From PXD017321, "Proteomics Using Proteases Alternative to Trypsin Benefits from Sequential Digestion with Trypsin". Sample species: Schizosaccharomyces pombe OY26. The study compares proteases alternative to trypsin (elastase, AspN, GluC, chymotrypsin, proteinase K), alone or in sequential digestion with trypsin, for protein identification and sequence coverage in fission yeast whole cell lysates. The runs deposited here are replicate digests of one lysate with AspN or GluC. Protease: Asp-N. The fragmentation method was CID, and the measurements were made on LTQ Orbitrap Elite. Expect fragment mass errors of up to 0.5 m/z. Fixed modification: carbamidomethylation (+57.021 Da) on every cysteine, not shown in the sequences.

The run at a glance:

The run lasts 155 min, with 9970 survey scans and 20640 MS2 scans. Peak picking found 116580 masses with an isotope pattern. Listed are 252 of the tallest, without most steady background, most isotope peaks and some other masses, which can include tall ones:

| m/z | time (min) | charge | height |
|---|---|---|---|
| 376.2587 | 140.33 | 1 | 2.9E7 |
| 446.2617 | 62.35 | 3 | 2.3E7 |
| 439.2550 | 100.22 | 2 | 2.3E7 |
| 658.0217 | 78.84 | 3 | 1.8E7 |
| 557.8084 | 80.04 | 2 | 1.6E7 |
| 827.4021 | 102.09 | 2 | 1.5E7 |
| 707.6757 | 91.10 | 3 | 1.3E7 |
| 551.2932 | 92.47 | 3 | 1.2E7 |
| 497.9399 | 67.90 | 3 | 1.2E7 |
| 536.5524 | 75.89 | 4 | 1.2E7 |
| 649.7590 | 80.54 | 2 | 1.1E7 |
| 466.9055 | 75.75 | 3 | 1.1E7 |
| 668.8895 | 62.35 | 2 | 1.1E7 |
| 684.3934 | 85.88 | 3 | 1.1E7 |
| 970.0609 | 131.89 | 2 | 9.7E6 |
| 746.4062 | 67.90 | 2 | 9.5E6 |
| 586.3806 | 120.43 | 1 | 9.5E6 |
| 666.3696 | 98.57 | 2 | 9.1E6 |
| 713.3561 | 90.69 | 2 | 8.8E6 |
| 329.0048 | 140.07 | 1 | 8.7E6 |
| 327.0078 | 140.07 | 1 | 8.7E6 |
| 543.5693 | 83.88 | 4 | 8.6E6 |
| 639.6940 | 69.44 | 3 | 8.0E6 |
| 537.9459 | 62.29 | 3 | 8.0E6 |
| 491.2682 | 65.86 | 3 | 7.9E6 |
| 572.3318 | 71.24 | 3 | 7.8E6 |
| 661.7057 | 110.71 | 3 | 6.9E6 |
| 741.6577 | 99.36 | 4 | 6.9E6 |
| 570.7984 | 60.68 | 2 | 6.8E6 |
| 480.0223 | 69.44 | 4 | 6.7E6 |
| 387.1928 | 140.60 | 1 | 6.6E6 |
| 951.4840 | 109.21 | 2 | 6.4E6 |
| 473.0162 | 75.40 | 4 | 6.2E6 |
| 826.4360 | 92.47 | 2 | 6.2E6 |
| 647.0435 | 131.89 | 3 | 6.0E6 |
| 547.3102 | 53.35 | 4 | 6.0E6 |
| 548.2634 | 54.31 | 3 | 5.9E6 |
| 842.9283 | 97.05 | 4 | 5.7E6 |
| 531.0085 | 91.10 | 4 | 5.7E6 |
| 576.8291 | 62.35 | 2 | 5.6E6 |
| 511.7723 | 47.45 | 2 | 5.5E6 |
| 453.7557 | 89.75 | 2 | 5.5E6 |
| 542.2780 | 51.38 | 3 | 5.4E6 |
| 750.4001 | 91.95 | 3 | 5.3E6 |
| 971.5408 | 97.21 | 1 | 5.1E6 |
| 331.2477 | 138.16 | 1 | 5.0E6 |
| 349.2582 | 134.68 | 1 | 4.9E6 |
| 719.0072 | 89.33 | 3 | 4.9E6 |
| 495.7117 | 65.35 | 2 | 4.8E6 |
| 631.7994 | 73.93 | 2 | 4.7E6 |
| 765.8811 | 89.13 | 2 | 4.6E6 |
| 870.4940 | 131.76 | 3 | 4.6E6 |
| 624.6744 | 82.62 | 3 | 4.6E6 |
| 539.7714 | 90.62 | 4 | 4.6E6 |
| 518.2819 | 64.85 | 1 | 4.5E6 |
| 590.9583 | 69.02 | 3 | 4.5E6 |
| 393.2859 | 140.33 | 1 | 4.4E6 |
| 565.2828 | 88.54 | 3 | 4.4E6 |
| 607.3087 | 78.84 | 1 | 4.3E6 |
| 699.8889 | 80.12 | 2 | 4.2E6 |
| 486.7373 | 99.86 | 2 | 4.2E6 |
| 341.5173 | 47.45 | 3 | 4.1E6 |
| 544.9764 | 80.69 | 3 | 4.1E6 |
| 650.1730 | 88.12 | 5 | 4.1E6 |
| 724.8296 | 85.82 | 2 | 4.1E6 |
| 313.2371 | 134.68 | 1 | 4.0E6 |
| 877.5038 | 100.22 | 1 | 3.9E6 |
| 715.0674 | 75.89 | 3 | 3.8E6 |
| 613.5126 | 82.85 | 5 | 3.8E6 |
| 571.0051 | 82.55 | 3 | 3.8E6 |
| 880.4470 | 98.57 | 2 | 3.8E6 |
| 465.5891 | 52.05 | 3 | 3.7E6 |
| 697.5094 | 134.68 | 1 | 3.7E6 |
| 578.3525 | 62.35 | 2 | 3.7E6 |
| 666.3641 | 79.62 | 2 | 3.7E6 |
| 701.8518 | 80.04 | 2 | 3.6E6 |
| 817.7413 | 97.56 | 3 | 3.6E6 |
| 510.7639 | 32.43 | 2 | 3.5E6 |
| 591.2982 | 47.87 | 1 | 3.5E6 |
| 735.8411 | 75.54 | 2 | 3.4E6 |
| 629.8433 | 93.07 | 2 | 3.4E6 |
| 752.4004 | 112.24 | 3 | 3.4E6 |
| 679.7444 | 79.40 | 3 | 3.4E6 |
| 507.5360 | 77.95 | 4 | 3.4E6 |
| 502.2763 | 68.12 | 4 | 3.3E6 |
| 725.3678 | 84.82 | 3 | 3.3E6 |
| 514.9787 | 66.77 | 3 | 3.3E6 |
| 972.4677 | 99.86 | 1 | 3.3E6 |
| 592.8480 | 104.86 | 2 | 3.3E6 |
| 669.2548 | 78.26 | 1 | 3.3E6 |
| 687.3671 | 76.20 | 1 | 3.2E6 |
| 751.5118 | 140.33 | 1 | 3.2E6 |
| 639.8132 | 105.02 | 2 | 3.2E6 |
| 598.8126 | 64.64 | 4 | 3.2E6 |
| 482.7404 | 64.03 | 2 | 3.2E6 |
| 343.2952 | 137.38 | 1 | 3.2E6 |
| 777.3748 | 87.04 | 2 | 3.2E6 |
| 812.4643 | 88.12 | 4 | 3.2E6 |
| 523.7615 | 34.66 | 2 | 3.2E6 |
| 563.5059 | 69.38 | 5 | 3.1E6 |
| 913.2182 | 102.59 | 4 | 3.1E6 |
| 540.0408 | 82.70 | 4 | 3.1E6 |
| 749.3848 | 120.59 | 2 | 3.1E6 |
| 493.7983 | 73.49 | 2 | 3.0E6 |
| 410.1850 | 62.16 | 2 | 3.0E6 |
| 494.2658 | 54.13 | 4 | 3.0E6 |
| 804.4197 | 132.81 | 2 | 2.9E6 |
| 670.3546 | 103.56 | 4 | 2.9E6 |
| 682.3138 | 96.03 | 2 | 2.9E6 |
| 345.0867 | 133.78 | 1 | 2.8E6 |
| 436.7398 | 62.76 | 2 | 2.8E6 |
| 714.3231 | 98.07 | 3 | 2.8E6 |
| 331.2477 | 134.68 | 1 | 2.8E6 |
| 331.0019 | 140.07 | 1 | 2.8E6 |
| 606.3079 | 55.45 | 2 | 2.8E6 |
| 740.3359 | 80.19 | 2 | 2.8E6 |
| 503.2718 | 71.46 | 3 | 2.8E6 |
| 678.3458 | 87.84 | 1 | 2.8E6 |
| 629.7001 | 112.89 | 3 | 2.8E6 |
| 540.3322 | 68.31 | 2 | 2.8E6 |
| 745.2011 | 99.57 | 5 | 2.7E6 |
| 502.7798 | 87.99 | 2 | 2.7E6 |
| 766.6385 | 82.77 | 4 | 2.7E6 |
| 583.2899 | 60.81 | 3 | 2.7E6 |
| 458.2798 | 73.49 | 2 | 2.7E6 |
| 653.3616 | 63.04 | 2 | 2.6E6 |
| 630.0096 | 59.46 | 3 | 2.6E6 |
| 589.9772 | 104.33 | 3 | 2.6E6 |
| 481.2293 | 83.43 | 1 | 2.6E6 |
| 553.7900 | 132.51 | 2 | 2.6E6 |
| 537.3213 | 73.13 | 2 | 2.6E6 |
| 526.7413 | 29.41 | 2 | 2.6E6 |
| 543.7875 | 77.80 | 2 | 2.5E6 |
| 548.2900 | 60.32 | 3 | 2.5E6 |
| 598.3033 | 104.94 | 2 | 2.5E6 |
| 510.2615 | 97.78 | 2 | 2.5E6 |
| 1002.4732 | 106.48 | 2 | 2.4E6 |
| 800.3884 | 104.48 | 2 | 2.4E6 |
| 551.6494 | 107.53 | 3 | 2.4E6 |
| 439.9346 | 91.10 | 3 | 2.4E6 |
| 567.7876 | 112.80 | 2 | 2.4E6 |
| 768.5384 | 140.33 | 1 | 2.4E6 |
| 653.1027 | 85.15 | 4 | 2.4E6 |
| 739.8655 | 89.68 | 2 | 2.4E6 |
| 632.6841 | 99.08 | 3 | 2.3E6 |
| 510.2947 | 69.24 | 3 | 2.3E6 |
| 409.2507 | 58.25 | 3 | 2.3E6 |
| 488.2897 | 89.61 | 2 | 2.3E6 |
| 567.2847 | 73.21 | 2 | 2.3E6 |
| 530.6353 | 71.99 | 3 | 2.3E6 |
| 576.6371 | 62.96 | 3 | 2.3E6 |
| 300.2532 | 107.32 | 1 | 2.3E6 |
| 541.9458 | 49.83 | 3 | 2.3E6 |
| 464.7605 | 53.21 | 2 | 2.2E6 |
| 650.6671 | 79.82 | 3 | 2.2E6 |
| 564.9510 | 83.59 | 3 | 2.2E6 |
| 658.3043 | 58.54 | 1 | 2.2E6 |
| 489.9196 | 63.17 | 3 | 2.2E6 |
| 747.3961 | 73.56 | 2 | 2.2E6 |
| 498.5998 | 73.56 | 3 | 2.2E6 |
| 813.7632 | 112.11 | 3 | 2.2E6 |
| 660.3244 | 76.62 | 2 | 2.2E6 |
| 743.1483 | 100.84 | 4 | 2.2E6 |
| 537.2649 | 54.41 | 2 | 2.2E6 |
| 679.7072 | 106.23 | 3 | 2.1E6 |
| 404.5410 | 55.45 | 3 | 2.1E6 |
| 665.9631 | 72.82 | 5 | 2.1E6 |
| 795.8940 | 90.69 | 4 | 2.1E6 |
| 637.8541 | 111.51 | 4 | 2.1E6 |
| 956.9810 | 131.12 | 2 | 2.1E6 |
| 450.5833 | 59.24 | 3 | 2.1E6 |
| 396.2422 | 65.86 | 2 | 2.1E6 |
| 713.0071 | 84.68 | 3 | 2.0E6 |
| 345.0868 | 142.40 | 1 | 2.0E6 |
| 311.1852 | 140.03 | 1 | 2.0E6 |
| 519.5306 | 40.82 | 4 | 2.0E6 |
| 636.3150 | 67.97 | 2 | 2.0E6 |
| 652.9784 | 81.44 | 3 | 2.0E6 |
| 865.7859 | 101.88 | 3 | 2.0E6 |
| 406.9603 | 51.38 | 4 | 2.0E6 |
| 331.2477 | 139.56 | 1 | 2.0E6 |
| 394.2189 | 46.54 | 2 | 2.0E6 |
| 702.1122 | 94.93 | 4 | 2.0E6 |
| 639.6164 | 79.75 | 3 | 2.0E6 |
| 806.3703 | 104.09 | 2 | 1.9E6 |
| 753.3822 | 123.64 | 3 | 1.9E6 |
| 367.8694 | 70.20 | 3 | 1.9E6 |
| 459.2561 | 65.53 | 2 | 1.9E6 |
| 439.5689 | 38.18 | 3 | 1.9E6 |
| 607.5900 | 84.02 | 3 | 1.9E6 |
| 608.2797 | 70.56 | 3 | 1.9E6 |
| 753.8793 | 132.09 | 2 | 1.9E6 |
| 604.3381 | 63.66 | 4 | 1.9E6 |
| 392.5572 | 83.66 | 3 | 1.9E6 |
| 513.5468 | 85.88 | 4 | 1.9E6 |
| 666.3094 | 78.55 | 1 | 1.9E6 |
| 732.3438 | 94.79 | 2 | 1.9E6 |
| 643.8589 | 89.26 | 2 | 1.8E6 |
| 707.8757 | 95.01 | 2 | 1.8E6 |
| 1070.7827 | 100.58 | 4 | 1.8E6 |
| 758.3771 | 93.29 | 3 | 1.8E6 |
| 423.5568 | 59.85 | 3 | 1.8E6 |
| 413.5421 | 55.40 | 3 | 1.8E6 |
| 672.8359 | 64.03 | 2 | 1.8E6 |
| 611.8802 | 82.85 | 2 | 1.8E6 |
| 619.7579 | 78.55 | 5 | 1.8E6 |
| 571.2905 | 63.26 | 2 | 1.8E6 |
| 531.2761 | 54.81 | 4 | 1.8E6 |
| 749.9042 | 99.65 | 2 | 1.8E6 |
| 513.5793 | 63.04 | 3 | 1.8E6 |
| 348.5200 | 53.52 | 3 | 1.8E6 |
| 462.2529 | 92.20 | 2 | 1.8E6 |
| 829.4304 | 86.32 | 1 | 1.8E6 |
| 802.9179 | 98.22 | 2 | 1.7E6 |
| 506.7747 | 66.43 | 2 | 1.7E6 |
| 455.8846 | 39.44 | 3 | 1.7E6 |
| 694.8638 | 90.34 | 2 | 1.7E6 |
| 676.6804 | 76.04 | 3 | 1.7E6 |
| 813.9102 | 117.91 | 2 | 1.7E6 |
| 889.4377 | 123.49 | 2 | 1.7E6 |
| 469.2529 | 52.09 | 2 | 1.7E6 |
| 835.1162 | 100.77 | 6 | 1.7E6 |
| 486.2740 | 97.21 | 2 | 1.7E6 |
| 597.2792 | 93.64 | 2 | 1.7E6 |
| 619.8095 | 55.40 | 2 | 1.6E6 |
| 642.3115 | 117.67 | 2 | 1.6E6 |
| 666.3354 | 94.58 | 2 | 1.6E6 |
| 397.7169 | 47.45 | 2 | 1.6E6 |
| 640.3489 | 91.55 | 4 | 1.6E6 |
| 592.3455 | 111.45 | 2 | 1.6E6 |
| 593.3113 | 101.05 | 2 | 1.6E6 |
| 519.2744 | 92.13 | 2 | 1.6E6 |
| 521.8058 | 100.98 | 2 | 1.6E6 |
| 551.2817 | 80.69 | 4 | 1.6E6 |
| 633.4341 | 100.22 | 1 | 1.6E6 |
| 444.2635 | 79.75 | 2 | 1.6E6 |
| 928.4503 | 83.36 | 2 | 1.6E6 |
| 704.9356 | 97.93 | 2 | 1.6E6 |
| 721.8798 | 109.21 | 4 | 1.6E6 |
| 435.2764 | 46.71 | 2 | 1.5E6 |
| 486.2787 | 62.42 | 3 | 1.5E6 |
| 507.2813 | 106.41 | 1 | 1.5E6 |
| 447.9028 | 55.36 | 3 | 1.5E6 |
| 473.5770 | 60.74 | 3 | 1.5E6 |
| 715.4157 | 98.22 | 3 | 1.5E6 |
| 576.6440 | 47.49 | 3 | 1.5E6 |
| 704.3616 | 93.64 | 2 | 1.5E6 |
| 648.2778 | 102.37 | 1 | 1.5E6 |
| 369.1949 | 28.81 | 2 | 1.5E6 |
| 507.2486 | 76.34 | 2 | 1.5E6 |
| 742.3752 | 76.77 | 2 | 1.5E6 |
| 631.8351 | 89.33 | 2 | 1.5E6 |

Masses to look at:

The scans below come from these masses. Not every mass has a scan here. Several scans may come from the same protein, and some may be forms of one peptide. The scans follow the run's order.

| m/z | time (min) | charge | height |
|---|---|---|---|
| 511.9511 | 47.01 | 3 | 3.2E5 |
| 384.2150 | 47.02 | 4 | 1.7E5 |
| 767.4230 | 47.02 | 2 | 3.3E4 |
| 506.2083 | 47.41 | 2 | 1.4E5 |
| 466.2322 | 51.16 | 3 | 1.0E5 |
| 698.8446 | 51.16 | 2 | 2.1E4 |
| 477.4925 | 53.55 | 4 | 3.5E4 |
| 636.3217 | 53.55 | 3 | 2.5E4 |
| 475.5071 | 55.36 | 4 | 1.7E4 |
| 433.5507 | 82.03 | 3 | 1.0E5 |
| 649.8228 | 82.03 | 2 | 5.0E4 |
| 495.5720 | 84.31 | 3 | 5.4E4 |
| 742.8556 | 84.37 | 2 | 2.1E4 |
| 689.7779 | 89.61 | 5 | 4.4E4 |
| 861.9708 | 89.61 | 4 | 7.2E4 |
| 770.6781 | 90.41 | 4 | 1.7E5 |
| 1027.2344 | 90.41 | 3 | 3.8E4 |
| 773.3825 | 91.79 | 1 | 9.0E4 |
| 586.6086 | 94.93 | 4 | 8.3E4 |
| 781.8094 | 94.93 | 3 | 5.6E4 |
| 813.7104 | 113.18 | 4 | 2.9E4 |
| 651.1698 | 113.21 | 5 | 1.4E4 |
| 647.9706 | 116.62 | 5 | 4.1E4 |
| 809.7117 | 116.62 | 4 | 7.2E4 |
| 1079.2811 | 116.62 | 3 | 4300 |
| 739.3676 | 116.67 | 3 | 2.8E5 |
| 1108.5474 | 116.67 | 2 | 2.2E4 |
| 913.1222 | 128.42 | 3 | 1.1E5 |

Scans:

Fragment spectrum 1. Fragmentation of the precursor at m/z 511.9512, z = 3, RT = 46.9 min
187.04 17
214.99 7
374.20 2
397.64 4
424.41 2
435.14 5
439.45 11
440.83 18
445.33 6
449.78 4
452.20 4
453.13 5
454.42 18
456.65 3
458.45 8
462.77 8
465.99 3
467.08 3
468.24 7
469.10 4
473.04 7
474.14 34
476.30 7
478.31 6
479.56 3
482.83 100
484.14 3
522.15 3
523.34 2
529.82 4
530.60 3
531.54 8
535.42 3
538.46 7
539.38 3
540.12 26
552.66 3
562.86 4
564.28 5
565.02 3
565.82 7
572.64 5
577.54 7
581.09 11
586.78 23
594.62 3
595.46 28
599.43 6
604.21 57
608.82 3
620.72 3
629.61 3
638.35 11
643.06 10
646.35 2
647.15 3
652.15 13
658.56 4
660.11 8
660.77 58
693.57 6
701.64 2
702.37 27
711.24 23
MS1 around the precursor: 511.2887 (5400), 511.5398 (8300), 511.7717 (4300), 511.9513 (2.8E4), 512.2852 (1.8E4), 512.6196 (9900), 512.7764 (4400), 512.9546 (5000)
Top candidate: DVIKYQRQENKL
Reliability: 99%
Close rivals: n/a
Source protein: Aspartate-semialdehyde dehydrogenase (hom2, P78780)
Labelled peaks: 540.12 y(8)^2; 604.21 y(9)^2; 660.77 y(10)^2; 440.83 y(10)^3; 581.09 b(9)^2; 702.37 b(11)^2; 187.04 a(2)

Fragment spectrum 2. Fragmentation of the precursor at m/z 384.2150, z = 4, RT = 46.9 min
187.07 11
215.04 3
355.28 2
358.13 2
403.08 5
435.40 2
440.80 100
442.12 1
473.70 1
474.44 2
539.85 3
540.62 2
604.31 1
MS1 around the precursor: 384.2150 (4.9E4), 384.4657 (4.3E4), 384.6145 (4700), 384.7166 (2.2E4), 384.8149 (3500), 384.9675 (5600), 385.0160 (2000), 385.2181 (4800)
Top candidate: DVIKYQRQENKL
Reliability: 90%
Close rivals: n/a
Source protein: Aspartate-semialdehyde dehydrogenase (hom2, P78780)
Labelled peaks: 539.85 y(8)^2; 403.08 y(9)^3; 440.80 y(10)^3; 215.04 b(2); 187.07 a(2)

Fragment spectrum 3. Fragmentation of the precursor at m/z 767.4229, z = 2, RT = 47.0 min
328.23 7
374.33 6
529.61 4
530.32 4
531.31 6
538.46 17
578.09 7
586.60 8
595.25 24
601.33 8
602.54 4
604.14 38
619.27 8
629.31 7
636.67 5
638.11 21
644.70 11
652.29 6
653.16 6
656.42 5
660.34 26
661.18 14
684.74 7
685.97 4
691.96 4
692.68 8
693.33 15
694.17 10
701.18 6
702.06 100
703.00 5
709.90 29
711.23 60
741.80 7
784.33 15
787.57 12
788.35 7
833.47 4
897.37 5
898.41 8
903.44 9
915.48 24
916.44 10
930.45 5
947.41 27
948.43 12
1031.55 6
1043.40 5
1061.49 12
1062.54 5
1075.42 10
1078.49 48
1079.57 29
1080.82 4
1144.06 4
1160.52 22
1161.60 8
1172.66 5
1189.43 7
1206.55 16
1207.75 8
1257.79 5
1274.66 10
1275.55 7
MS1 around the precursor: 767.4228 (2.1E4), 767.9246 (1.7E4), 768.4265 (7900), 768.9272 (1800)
Same neutral mass as scan 1, at another charge and at about the same time. Shared peaks include that scan's b(11)^2, y(9)^2 and y(10)^2.
Top candidate: DVIKYQRQENKL
Reliability: 99%
Close rivals: n/a
Source protein: Aspartate-semialdehyde dehydrogenase (hom2, P78780)
Labelled peaks: 787.57 y(6); 915.48 y(7); 1078.49 y(8); 1206.55 y(9); 604.14 y(9)^2; 660.34 y(10)^2; 709.90 y(11)^2; 328.23 b(3); 619.27 b(5); 903.44 b(7); 1031.55 b(8); 1160.52 b(9); 1274.66 b(10); 702.06 b(11)^2; 897.37 y(7)-18; 898.41 y(7)-17; 1061.49 y(8)-17; 601.33 b(5)-18; 916.44 y(7) isotope; 1062.54 y(8)-17 isotope; 1079.57 y(8) isotope; 1161.60 b(9) isotope; 1275.55 b(10) isotope

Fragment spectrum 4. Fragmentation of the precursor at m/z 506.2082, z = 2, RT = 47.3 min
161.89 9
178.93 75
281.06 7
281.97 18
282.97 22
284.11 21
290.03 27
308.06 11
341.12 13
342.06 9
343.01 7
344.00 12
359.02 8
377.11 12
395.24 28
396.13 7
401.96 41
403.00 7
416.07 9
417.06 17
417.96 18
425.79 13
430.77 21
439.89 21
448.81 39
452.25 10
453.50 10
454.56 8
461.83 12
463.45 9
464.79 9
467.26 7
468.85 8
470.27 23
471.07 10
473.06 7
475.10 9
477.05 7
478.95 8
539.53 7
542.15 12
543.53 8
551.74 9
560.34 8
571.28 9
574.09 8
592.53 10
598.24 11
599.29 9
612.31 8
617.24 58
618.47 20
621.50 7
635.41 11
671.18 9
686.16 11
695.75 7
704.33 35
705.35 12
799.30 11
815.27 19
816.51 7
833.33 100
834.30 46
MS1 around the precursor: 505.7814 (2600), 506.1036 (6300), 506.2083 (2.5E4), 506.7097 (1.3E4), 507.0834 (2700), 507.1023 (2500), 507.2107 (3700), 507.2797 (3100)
Top candidate: DPKEFSEC
Reliability: 99%
Close rivals: n/a
Source protein: Aspartate-semialdehyde dehydrogenase (hom2, P78780)
Labelled peaks: 178.93 y(1); 308.06 y(2); 395.24 y(3); 542.15 y(4); 671.18 y(5); 799.30 y(6); 448.81 y(7)^2; 341.12 b(3); 470.27 b(4); 617.24 b(5); 704.33 b(6); 833.33 b(7); 290.03 y(2)-18; 377.11 y(3)-18; 452.25 b(4)-18; 815.27 b(7)-18; 396.13 y(3) isotope; 705.35 b(6) isotope; 834.30 b(7) isotope

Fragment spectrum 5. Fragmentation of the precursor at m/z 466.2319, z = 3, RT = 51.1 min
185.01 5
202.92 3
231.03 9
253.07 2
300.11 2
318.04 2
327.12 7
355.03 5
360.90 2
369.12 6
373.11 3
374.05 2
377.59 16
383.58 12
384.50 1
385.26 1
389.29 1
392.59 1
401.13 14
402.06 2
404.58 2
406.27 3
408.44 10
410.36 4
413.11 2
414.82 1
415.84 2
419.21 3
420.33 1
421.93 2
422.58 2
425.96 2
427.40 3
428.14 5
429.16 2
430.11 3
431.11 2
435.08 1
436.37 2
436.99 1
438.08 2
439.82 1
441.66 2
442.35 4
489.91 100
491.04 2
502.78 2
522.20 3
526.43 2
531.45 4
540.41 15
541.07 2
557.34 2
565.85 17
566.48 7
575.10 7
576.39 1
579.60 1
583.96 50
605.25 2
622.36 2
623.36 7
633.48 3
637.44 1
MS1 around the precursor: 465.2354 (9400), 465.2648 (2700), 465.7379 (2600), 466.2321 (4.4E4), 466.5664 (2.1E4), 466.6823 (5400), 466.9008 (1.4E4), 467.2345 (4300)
Top candidate: DDSTPDRPQPRL
Reliability: 99%
Close rivals: n/a
Source protein: Aspartate-semialdehyde dehydrogenase (hom2, P78780)
Labelled peaks: 489.91 y(8)^2; 540.41 y(9)^2; 583.96 y(10)^2; 231.03 b(2); 419.21 b(4); 300.11 b(3)-18; 401.13 b(4)-18; 383.58 y(6)^2 or y(10)-18^3; 402.06 b(4)-18 isotope; 420.33 b(4) isotope

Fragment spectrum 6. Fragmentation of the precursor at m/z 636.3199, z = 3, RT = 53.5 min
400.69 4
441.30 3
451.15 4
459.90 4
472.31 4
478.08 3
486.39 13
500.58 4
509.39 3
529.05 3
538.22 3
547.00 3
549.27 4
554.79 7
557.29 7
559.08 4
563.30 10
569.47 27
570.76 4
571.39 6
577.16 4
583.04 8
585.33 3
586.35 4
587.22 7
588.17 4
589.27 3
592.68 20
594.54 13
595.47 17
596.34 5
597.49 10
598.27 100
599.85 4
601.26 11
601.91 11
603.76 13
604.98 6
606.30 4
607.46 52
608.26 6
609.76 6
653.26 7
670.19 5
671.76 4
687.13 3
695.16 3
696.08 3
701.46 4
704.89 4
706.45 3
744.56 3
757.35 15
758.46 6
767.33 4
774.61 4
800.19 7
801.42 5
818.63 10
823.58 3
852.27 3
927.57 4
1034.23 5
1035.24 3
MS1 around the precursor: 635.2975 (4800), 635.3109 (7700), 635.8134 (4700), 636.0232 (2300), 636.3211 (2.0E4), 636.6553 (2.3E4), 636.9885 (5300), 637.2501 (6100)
Top candidate: DRNNENGYAVSVGRIRS
Reliability: 99%
Close rivals: n/a
Source protein: Aspartate-semialdehyde dehydrogenase (hom2, P78780)
Labelled peaks: 583.04 y(11)^2; 818.63 y(15)^2; 598.27 y(16)^3; 800.19 b(7); 757.35 y(7)-17; 601.91 b(11)-18^2; 758.46 y(7)-17 isotope

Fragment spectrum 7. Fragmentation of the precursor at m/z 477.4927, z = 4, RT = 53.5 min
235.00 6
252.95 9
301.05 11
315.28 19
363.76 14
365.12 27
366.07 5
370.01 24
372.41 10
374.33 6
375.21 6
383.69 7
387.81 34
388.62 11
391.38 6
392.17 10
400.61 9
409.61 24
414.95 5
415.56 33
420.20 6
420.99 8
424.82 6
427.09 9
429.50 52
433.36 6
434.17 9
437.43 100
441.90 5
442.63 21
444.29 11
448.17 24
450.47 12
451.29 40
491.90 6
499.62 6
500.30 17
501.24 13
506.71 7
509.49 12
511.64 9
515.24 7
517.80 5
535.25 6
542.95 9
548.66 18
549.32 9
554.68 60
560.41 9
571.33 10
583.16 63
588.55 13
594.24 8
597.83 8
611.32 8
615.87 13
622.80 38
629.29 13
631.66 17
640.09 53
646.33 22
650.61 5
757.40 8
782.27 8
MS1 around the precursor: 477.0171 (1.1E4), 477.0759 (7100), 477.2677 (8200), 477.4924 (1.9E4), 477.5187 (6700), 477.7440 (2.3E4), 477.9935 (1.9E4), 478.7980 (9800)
Top candidate: DRNNENGYAVSVGRIRS
Reliability: 99%
Close rivals: n/a
Source protein: Aspartate-semialdehyde dehydrogenase (hom2, P78780)
Labelled peaks: 588.55 y(5); 387.81 y(7)^2; 437.43 y(8)^2; 554.68 y(10)^2; 583.16 y(11)^2; 640.09 y(12)^2; 500.30 b(4); 629.29 b(5); 315.28 b(5)^2; 372.41 b(6)^2; 517.80 b(9)^2

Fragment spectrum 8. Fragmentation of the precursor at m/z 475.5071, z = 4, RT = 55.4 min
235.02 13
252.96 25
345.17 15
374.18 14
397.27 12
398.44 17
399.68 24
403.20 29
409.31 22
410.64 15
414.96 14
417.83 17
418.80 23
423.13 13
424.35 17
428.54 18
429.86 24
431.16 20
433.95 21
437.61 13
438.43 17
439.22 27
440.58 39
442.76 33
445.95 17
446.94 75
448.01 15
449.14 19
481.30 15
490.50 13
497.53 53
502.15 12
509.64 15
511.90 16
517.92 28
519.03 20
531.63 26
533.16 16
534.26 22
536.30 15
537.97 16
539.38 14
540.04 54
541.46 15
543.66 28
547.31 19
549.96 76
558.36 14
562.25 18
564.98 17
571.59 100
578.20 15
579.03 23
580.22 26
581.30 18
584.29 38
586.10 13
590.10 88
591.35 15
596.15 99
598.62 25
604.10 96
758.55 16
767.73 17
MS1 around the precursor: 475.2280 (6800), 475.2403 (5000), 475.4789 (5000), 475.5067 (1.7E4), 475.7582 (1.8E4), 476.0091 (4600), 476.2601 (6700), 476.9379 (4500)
Against scan 1, the neutral mass is about 365.17 Da heavier. Shared peaks include that scan's y(8)^2, y(9)^2 and y(10)^3.
Top candidate: DHLDVIKYQRQENKL
Reliability: 99%
Close rivals: n/a
Source protein: Aspartate-semialdehyde dehydrogenase (hom2, P78780)
Labelled peaks: 374.18 y(3); 540.04 y(8)^2; 604.10 y(9)^2; 440.58 y(10)^3; 767.73 y(12)^2; 549.96 y(13)^3; 252.96 b(2); 481.30 b(4); 580.22 b(5); 590.10 b(14)^3; 562.25 b(5)-18

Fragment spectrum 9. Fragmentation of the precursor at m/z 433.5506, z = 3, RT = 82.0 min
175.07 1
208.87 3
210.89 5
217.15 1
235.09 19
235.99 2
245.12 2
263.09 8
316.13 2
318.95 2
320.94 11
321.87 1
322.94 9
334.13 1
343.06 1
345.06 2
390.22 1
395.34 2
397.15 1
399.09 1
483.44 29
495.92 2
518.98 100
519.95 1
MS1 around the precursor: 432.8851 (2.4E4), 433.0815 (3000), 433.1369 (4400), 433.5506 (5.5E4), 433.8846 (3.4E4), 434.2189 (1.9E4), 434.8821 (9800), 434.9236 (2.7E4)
Top candidate: DFAGEIEKSFR
Reliability: 99%
Close rivals: n/a
Source protein: Aspartate-semialdehyde dehydrogenase (hom2, P78780)
Labelled peaks: 483.44 y(8)^2; 322.94 y(8)^3; 518.98 y(9)^2; 263.09 b(2); 235.09 a(2)

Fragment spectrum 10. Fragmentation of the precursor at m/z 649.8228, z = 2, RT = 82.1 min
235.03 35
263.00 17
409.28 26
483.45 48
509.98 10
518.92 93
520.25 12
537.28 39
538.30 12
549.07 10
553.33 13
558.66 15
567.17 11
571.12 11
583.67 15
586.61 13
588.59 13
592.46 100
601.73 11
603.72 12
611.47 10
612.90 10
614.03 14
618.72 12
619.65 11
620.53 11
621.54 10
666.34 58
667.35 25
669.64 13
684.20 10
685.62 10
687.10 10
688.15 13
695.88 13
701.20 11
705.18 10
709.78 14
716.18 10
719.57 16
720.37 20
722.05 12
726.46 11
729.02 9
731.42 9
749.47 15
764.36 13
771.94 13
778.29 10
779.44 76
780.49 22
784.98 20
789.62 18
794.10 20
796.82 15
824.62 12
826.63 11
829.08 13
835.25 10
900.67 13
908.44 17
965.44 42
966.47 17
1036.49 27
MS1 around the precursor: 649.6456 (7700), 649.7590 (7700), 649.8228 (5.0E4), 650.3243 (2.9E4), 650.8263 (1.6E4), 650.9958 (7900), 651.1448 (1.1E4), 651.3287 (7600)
Same neutral mass as scan 9, at another charge and at about the same time. Shared peaks include scan 9's b(2), y(8)^2 and y(9)^2.
Top candidate: DFAGEIEKSFR
Reliability: 99%
Close rivals: n/a
Source protein: Aspartate-semialdehyde dehydrogenase (hom2, P78780)
Labelled peaks: 409.28 y(3); 537.28 y(4); 666.34 y(5); 779.44 y(6); 908.44 y(7); 965.44 y(8); 483.45 y(8)^2; 1036.49 y(9); 518.92 y(9)^2; 592.46 y(10)^2; 263.00 b(2); 235.03 a(2); 520.25 b(5) or y(4)-17; 538.30 y(4) isotope; 667.35 y(5) isotope; 780.49 y(6) isotope; 966.47 y(8) isotope

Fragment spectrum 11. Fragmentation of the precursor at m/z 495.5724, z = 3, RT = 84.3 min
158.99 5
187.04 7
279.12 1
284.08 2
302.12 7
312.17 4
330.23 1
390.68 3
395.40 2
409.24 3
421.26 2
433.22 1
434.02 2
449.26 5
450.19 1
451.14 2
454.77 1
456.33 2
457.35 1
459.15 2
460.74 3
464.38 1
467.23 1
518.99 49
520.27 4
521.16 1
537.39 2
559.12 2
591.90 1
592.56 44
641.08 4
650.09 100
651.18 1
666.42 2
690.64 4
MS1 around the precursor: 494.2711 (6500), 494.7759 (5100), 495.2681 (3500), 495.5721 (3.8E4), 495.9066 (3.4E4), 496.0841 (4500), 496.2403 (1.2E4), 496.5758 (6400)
Compared with scan 10, the neutral mass is about 186.06 Da heavier. Recurring here: that scan's y(3), y(5), y(9)^2 and y(10)^2. Shifted by that mass: that scan's b(2) to 449.26 (b(4) here).
Top candidate: DADFAGEIEKSFR
Reliability: 99%
Close rivals: n/a
Source protein: Aspartate-semialdehyde dehydrogenase (hom2, P78780)
Labelled peaks: 409.24 y(3); 666.42 y(5); 518.99 y(9)^2; 592.56 y(10)^2; 650.09 y(11)^2; 187.04 b(2); 302.12 b(3); 449.26 b(4); 520.27 b(5); 421.26 a(4); 450.19 b(4) isotope; 521.16 b(5) isotope

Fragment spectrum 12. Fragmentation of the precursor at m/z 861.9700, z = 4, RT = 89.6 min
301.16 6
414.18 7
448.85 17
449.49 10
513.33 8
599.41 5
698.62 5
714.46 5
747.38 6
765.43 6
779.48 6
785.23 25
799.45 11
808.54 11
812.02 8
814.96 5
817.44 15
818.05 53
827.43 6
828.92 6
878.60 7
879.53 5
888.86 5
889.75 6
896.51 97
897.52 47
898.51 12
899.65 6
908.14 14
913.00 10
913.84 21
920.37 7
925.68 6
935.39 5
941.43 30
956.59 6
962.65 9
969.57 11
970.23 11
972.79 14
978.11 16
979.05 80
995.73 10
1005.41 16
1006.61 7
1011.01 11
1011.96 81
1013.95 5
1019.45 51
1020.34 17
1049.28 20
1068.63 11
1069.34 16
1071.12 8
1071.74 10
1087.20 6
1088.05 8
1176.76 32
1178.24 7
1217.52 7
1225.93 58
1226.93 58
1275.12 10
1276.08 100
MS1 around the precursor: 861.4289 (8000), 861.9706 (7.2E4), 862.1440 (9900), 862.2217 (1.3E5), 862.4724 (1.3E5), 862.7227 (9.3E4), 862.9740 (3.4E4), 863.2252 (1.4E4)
Top candidate: DANLVIVSNAKNYRREPTVPLVVPTVNTDHL
Reliability: 90%
Close rivals: n/a
Source protein: Aspartate-semialdehyde dehydrogenase (hom2, P78780)
Labelled peaks: 599.41 y(5); 799.45 y(7); 896.51 y(8); 448.85 y(8)^2; 995.73 y(9); 1049.28 y(28)^3; 1087.20 y(29)^3; 301.16 b(3); 414.18 b(4); 513.33 b(5); 1071.12 b(19)^2; 1225.93 b(22)^2; 1275.12 b(23)^2; 969.57 a(10); 897.52 y(8) isotope

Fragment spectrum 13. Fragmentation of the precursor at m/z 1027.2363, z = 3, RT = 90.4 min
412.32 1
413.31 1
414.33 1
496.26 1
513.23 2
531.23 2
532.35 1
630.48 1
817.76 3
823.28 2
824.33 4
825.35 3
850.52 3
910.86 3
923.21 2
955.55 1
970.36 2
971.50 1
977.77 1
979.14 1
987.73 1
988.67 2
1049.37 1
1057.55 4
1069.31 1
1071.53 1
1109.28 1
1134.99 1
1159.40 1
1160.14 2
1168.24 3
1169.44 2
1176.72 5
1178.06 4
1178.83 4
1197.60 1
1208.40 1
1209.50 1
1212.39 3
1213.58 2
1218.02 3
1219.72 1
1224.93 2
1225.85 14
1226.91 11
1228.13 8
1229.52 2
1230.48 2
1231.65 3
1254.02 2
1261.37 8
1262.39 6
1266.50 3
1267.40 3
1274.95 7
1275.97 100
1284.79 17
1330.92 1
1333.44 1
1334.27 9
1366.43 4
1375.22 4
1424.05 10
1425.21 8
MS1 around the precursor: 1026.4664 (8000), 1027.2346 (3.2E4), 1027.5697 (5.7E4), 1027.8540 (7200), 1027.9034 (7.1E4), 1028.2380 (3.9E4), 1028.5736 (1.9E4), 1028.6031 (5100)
Top candidate: DANLVIVSNAKNYRREPTVPLVVPTVNT
Reliability: 90%
Close rivals: n/a
Source protein: Aspartate-semialdehyde dehydrogenase (hom2, P78780)
Labelled peaks: 531.23 y(5); 1178.06 y(21)^2; 1225.85 b(22)^2; 1424.05 b(26)^2

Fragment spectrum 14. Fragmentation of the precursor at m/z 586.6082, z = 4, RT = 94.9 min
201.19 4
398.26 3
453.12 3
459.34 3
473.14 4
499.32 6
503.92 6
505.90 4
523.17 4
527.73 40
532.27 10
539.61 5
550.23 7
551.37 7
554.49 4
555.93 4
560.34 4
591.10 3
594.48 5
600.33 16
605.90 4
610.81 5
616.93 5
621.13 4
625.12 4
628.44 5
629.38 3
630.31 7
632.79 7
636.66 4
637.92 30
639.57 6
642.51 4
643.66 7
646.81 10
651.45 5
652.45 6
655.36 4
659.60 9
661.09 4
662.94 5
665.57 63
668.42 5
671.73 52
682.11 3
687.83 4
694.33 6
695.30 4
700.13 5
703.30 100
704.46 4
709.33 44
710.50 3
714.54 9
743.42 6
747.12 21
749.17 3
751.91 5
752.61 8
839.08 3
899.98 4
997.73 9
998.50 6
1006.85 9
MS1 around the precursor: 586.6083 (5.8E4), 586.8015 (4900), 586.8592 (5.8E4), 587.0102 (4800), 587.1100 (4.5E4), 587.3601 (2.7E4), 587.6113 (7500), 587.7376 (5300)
Top candidate: AIKKVGILGATGTVGQRFITLLS
Reliability: 99%
Close rivals: n/a
Source protein: Aspartate-semialdehyde dehydrogenase (hom2, P78780)
Labelled peaks: 605.90 b(13)^2; 600.33 b(18)^3; 637.92 b(19)^3; 1006.85 b(20)^2; 671.73 b(20)^3; 709.33 b(21)^3; 747.12 b(22)^3; 714.54 y(21)-18^3; 997.73 b(20)-18^2

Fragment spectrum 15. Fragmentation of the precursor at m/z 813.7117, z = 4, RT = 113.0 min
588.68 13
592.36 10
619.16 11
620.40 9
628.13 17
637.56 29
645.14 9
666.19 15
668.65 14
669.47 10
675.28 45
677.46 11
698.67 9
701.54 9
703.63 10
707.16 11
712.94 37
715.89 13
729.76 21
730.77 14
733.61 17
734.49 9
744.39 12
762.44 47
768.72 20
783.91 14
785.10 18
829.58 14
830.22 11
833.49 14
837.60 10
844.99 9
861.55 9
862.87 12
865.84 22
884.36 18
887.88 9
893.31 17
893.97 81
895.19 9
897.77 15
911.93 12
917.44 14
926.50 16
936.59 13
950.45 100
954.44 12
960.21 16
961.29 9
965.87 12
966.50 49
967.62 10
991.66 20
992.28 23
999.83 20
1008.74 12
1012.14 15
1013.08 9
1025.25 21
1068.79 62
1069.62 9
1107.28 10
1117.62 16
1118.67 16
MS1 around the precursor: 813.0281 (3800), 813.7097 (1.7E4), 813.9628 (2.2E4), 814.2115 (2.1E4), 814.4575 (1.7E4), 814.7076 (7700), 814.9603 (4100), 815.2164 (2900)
Top candidate: DIKFVSLVHNTVLGAAGAGILNAEVAVKKGLM(ox)
Reliability: 99%
Close rivals: n/a
Source protein: Aspartate-semialdehyde dehydrogenase (hom2, P78780)
Labelled peaks: 592.36 y(5); 762.44 y(7); 861.55 y(8); 829.58 y(17)^2; 893.97 y(19)^2; 950.45 y(20)^2; 999.83 y(21)^2; 1107.28 y(23)^2; 833.49 b(16)^2; 897.77 b(18)^2

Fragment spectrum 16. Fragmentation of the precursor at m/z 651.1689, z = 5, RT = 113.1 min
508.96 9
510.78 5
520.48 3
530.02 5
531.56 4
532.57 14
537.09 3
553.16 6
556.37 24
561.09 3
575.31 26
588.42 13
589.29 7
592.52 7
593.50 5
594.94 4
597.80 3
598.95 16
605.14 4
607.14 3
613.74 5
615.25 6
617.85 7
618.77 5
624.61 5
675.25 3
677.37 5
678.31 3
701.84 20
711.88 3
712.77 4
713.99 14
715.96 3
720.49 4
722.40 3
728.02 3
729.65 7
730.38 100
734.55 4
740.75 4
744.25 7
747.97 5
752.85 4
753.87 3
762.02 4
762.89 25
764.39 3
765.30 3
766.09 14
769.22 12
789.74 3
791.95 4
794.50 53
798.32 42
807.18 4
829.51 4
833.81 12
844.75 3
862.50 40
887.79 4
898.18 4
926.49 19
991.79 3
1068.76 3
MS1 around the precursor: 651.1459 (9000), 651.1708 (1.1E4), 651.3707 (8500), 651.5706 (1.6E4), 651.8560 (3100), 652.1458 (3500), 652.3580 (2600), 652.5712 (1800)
Top candidate: DIKFVSLVHNTVLGAAGAGILNAEVAVKKGLM(ox)
Reliability: 90%
Close rivals: n/a
Source protein: Aspartate-semialdehyde dehydrogenase (hom2, P78780)
Labelled peaks: 588.42 y(11)^2; 730.38 y(14)^2; 833.81 b(16)^2; 556.37 b(16)^3; 598.95 b(18)^3; 926.49 b(19)^2

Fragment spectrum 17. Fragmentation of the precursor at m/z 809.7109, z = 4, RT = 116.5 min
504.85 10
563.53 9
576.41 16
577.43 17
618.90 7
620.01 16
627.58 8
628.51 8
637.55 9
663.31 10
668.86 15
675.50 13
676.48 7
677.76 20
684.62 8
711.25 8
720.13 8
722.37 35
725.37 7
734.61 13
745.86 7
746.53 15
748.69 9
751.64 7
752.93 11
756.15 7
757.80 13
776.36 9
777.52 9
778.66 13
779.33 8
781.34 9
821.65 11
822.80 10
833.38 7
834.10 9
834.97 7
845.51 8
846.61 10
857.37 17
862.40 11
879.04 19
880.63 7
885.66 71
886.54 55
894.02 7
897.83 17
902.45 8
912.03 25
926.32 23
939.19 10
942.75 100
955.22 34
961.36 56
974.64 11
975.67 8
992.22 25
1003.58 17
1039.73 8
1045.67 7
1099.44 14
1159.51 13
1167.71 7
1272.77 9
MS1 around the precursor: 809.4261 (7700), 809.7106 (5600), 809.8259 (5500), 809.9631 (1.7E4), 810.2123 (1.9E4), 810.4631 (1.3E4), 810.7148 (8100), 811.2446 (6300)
Relative to scan 16, this peptide measures about 15.99 Da lighter. Recurring here: that scan's b(16)^2 and b(19)^2. Moved by the same mass, divided by the ion's charge: that scan's y(14)^2 to 722.37.
Top candidate: DIKFVSLVHNTVLGAAGAGILNAEVAVKKGLM
Reliability: 99%
Close rivals: n/a
Source protein: Aspartate-semialdehyde dehydrogenase (hom2, P78780)
Labelled peaks: 576.41 y(5); 675.50 y(6); 746.53 y(7); 845.51 y(8); 974.64 y(9); 1045.67 y(10); 1272.77 y(12); 722.37 y(14)^2; 821.65 y(17)^2; 857.37 y(18)^2; 885.66 y(19)^2; 1099.44 y(23)^2; 1167.71 y(24)^2; 1003.58 y(30)^3; 902.45 b(8); 1039.73 b(9); 577.43 b(10)^2; 677.76 b(12)^2; 833.38 b(16)^2; 862.40 b(17)^2; 897.83 b(18)^2; 926.32 b(19)^2; 676.48 y(6) isotope; 975.67 y(9) isotope

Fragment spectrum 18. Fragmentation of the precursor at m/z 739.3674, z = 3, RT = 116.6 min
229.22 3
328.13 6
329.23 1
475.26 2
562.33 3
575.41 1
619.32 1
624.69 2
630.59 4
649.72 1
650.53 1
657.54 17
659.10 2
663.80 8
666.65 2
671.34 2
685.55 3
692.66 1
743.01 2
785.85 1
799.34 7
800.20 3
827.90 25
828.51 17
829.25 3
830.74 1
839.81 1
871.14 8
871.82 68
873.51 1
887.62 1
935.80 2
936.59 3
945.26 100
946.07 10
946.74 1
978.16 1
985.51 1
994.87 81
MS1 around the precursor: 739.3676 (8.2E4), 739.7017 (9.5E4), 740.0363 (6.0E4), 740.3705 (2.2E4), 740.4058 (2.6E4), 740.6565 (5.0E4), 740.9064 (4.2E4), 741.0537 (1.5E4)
Top candidate: DIVFSGLDADFAGEIEKSFR
Reliability: 90%
Close rivals: n/a
Source protein: Aspartate-semialdehyde dehydrogenase (hom2, P78780)
Labelled peaks: 685.55 y(12)^2; 743.01 y(13)^2; 799.34 y(14)^2; 827.90 y(15)^2; 871.82 y(16)^2; 945.26 y(17)^2; 630.59 y(17)^3; 994.87 y(18)^2; 229.22 b(2); 328.13 b(3); 475.26 b(4); 562.33 b(5); 657.54 y(18)-18^3

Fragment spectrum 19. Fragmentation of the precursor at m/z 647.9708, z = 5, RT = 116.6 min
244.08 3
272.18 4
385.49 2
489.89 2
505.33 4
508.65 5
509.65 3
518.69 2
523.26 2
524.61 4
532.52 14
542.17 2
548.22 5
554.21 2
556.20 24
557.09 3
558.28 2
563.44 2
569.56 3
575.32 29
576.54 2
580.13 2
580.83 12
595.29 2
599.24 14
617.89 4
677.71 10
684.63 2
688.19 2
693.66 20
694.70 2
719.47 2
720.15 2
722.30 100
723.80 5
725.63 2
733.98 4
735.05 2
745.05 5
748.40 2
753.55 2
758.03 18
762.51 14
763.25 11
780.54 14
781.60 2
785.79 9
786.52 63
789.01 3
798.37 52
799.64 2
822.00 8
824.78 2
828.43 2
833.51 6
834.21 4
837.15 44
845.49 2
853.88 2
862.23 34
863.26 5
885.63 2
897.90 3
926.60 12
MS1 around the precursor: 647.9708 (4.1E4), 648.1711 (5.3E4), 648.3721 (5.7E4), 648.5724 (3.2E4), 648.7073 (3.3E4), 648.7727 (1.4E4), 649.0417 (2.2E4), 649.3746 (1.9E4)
Same neutral mass as scan 17, in a different charge state and at about the same time. The peaks in common include scan 17's b(12)^2, b(16)^2, b(17)^2, y(8) and y(14)^2.
Top candidate: DIKFVSLVHNTVLGAAGAGILNAEVAVKKGLM
Reliability: 90%
Close rivals: n/a
Source protein: Aspartate-semialdehyde dehydrogenase (hom2, P78780)
Labelled peaks: 845.49 y(8); 693.66 y(13)^2; 722.30 y(14)^2; 785.79 y(16)^2; 677.71 b(12)^2; 733.98 b(13)^2; 762.51 b(14)^2; 833.51 b(16)^2; 556.20 b(16)^3; 862.23 b(17)^2; 575.32 b(17)^3 or a(5)

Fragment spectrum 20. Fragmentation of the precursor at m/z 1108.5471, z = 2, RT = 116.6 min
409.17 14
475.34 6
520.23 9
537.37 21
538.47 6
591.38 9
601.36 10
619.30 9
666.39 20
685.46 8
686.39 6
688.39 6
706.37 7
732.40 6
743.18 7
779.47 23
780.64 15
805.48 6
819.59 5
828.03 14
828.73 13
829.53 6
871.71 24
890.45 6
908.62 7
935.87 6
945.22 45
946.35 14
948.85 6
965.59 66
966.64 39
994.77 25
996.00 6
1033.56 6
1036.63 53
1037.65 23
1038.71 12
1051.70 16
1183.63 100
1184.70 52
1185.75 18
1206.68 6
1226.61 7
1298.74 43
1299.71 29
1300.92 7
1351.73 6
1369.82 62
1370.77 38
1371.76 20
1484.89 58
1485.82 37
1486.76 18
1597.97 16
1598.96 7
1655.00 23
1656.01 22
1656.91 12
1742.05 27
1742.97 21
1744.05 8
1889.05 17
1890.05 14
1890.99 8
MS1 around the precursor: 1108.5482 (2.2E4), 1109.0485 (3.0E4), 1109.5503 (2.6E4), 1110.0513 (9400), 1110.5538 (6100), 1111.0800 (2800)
Same neutral mass as scan 18, at another charge and at about the same time. Recurring here: scan 18's b(4), y(12)^2, y(13)^2, y(15)^2, y(16)^2, y(17)^2 and y(18)^2.
Top candidate: DIVFSGLDADFAGEIEKSFR
Reliability: 99%
Close rivals: n/a
Source protein: Aspartate-semialdehyde dehydrogenase (hom2, P78780)
Labelled peaks: 409.17 y(3); 537.37 y(4); 666.39 y(5); 779.47 y(6); 908.62 y(7); 965.59 y(8); 1036.63 y(9); 1183.63 y(10); 1298.74 y(11); 1369.82 y(12); 685.46 y(12)^2; 1484.89 y(13); 743.18 y(13)^2; 1597.97 y(14); 1655.00 y(15); 828.03 y(15)^2; 1742.05 y(16); 871.71 y(16)^2; 1889.05 y(17); 945.22 y(17)^2; 994.77 y(18)^2; 475.34 b(4); 619.30 b(6); 732.40 b(7); 1033.56 b(10); 520.23 y(4)-17; 1351.73 y(12)-18; 601.36 b(6)-18; 591.38 a(6); 819.59 a(8); 538.47 y(4) isotope; 780.64 y(6) isotope; 966.64 y(8) isotope; 1037.65 y(9) isotope; 1184.70 y(10) isotope; 1299.71 y(11) isotope; 1370.77 y(12) isotope; 1485.82 y(13) isotope; 1598.96 y(14) isotope; 1656.01 y(15) isotope; 1742.97 y(16) isotope; 1890.05 y(17) isotope

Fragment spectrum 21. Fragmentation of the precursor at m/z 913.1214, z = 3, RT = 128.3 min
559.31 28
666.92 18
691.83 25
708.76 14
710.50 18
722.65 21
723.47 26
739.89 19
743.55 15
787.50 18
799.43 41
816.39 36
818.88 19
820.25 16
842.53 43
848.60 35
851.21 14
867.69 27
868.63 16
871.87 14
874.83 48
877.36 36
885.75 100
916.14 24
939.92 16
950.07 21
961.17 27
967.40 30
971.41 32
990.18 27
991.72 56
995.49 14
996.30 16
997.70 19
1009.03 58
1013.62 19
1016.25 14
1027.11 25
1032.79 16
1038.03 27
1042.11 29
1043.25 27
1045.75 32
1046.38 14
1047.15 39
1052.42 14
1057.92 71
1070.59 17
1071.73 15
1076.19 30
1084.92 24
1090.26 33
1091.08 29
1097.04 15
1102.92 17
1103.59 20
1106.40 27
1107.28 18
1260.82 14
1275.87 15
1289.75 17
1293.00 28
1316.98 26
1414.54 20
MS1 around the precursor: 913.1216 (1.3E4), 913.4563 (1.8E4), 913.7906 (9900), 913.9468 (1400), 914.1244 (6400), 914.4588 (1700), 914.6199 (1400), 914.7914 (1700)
Top candidate: no reliable match

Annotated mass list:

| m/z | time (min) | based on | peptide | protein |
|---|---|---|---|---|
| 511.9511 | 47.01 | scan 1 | DVIKYQRQENKL | hom2 |
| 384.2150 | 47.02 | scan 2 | DVIKYQRQENKL | hom2 |
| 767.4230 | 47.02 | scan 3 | DVIKYQRQENKL | hom2 |
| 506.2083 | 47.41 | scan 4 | DPKEFSEC | hom2 |
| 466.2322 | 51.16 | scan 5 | DDSTPDRPQPRL | hom2 |
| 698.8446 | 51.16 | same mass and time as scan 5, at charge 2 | DDSTPDRPQPRL | hom2 |
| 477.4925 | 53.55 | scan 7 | DRNNENGYAVSVGRIRS | hom2 |
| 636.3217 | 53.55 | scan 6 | DRNNENGYAVSVGRIRS | hom2 |
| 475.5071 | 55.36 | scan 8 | DHLDVIKYQRQENKL | hom2 |
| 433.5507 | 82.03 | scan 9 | DFAGEIEKSFR | hom2 |
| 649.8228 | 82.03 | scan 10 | DFAGEIEKSFR | hom2 |
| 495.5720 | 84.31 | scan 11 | DADFAGEIEKSFR | hom2 |
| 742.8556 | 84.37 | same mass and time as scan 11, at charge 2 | DADFAGEIEKSFR | hom2 |
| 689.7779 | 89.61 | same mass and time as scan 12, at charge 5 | DANLVIVSNAKNYRREPTVPLVVPTVNTDHL | hom2 |
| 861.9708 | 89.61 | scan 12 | DANLVIVSNAKNYRREPTVPLVVPTVNTDHL | hom2 |
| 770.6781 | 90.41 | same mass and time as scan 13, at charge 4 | DANLVIVSNAKNYRREPTVPLVVPTVNT | hom2 |
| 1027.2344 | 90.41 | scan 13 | DANLVIVSNAKNYRREPTVPLVVPTVNT | hom2 |
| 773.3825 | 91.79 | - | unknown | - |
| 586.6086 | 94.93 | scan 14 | AIKKVGILGATGTVGQRFITLLS | hom2 |
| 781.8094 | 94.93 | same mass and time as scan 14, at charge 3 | AIKKVGILGATGTVGQRFITLLS | hom2 |
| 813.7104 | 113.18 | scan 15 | DIKFVSLVHNTVLGAAGAGILNAEVAVKKGLM(ox) | hom2 |
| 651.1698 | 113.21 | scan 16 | DIKFVSLVHNTVLGAAGAGILNAEVAVKKGLM(ox) | hom2 |
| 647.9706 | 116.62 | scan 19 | DIKFVSLVHNTVLGAAGAGILNAEVAVKKGLM | hom2 |
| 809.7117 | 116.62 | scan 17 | DIKFVSLVHNTVLGAAGAGILNAEVAVKKGLM | hom2 |
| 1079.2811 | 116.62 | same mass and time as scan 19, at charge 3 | DIKFVSLVHNTVLGAAGAGILNAEVAVKKGLM | hom2 |
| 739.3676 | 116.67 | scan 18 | DIVFSGLDADFAGEIEKSFR | hom2 |
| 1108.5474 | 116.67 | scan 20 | DIVFSGLDADFAGEIEKSFR | hom2 |
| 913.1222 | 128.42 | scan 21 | unknown | - |

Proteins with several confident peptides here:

- Scans 1, 2, 3, 4, 5, 6, 7, 8, 9, 10, 11, 12, 13, 14, 15, 16, 17, 18, 19 and 20: 12 peptides of Aspartate-semialdehyde dehydrogenase (hom2, P78780). These scans cover residues 2-24, 70-140, 293-321 and 326-357 of its 357 residues.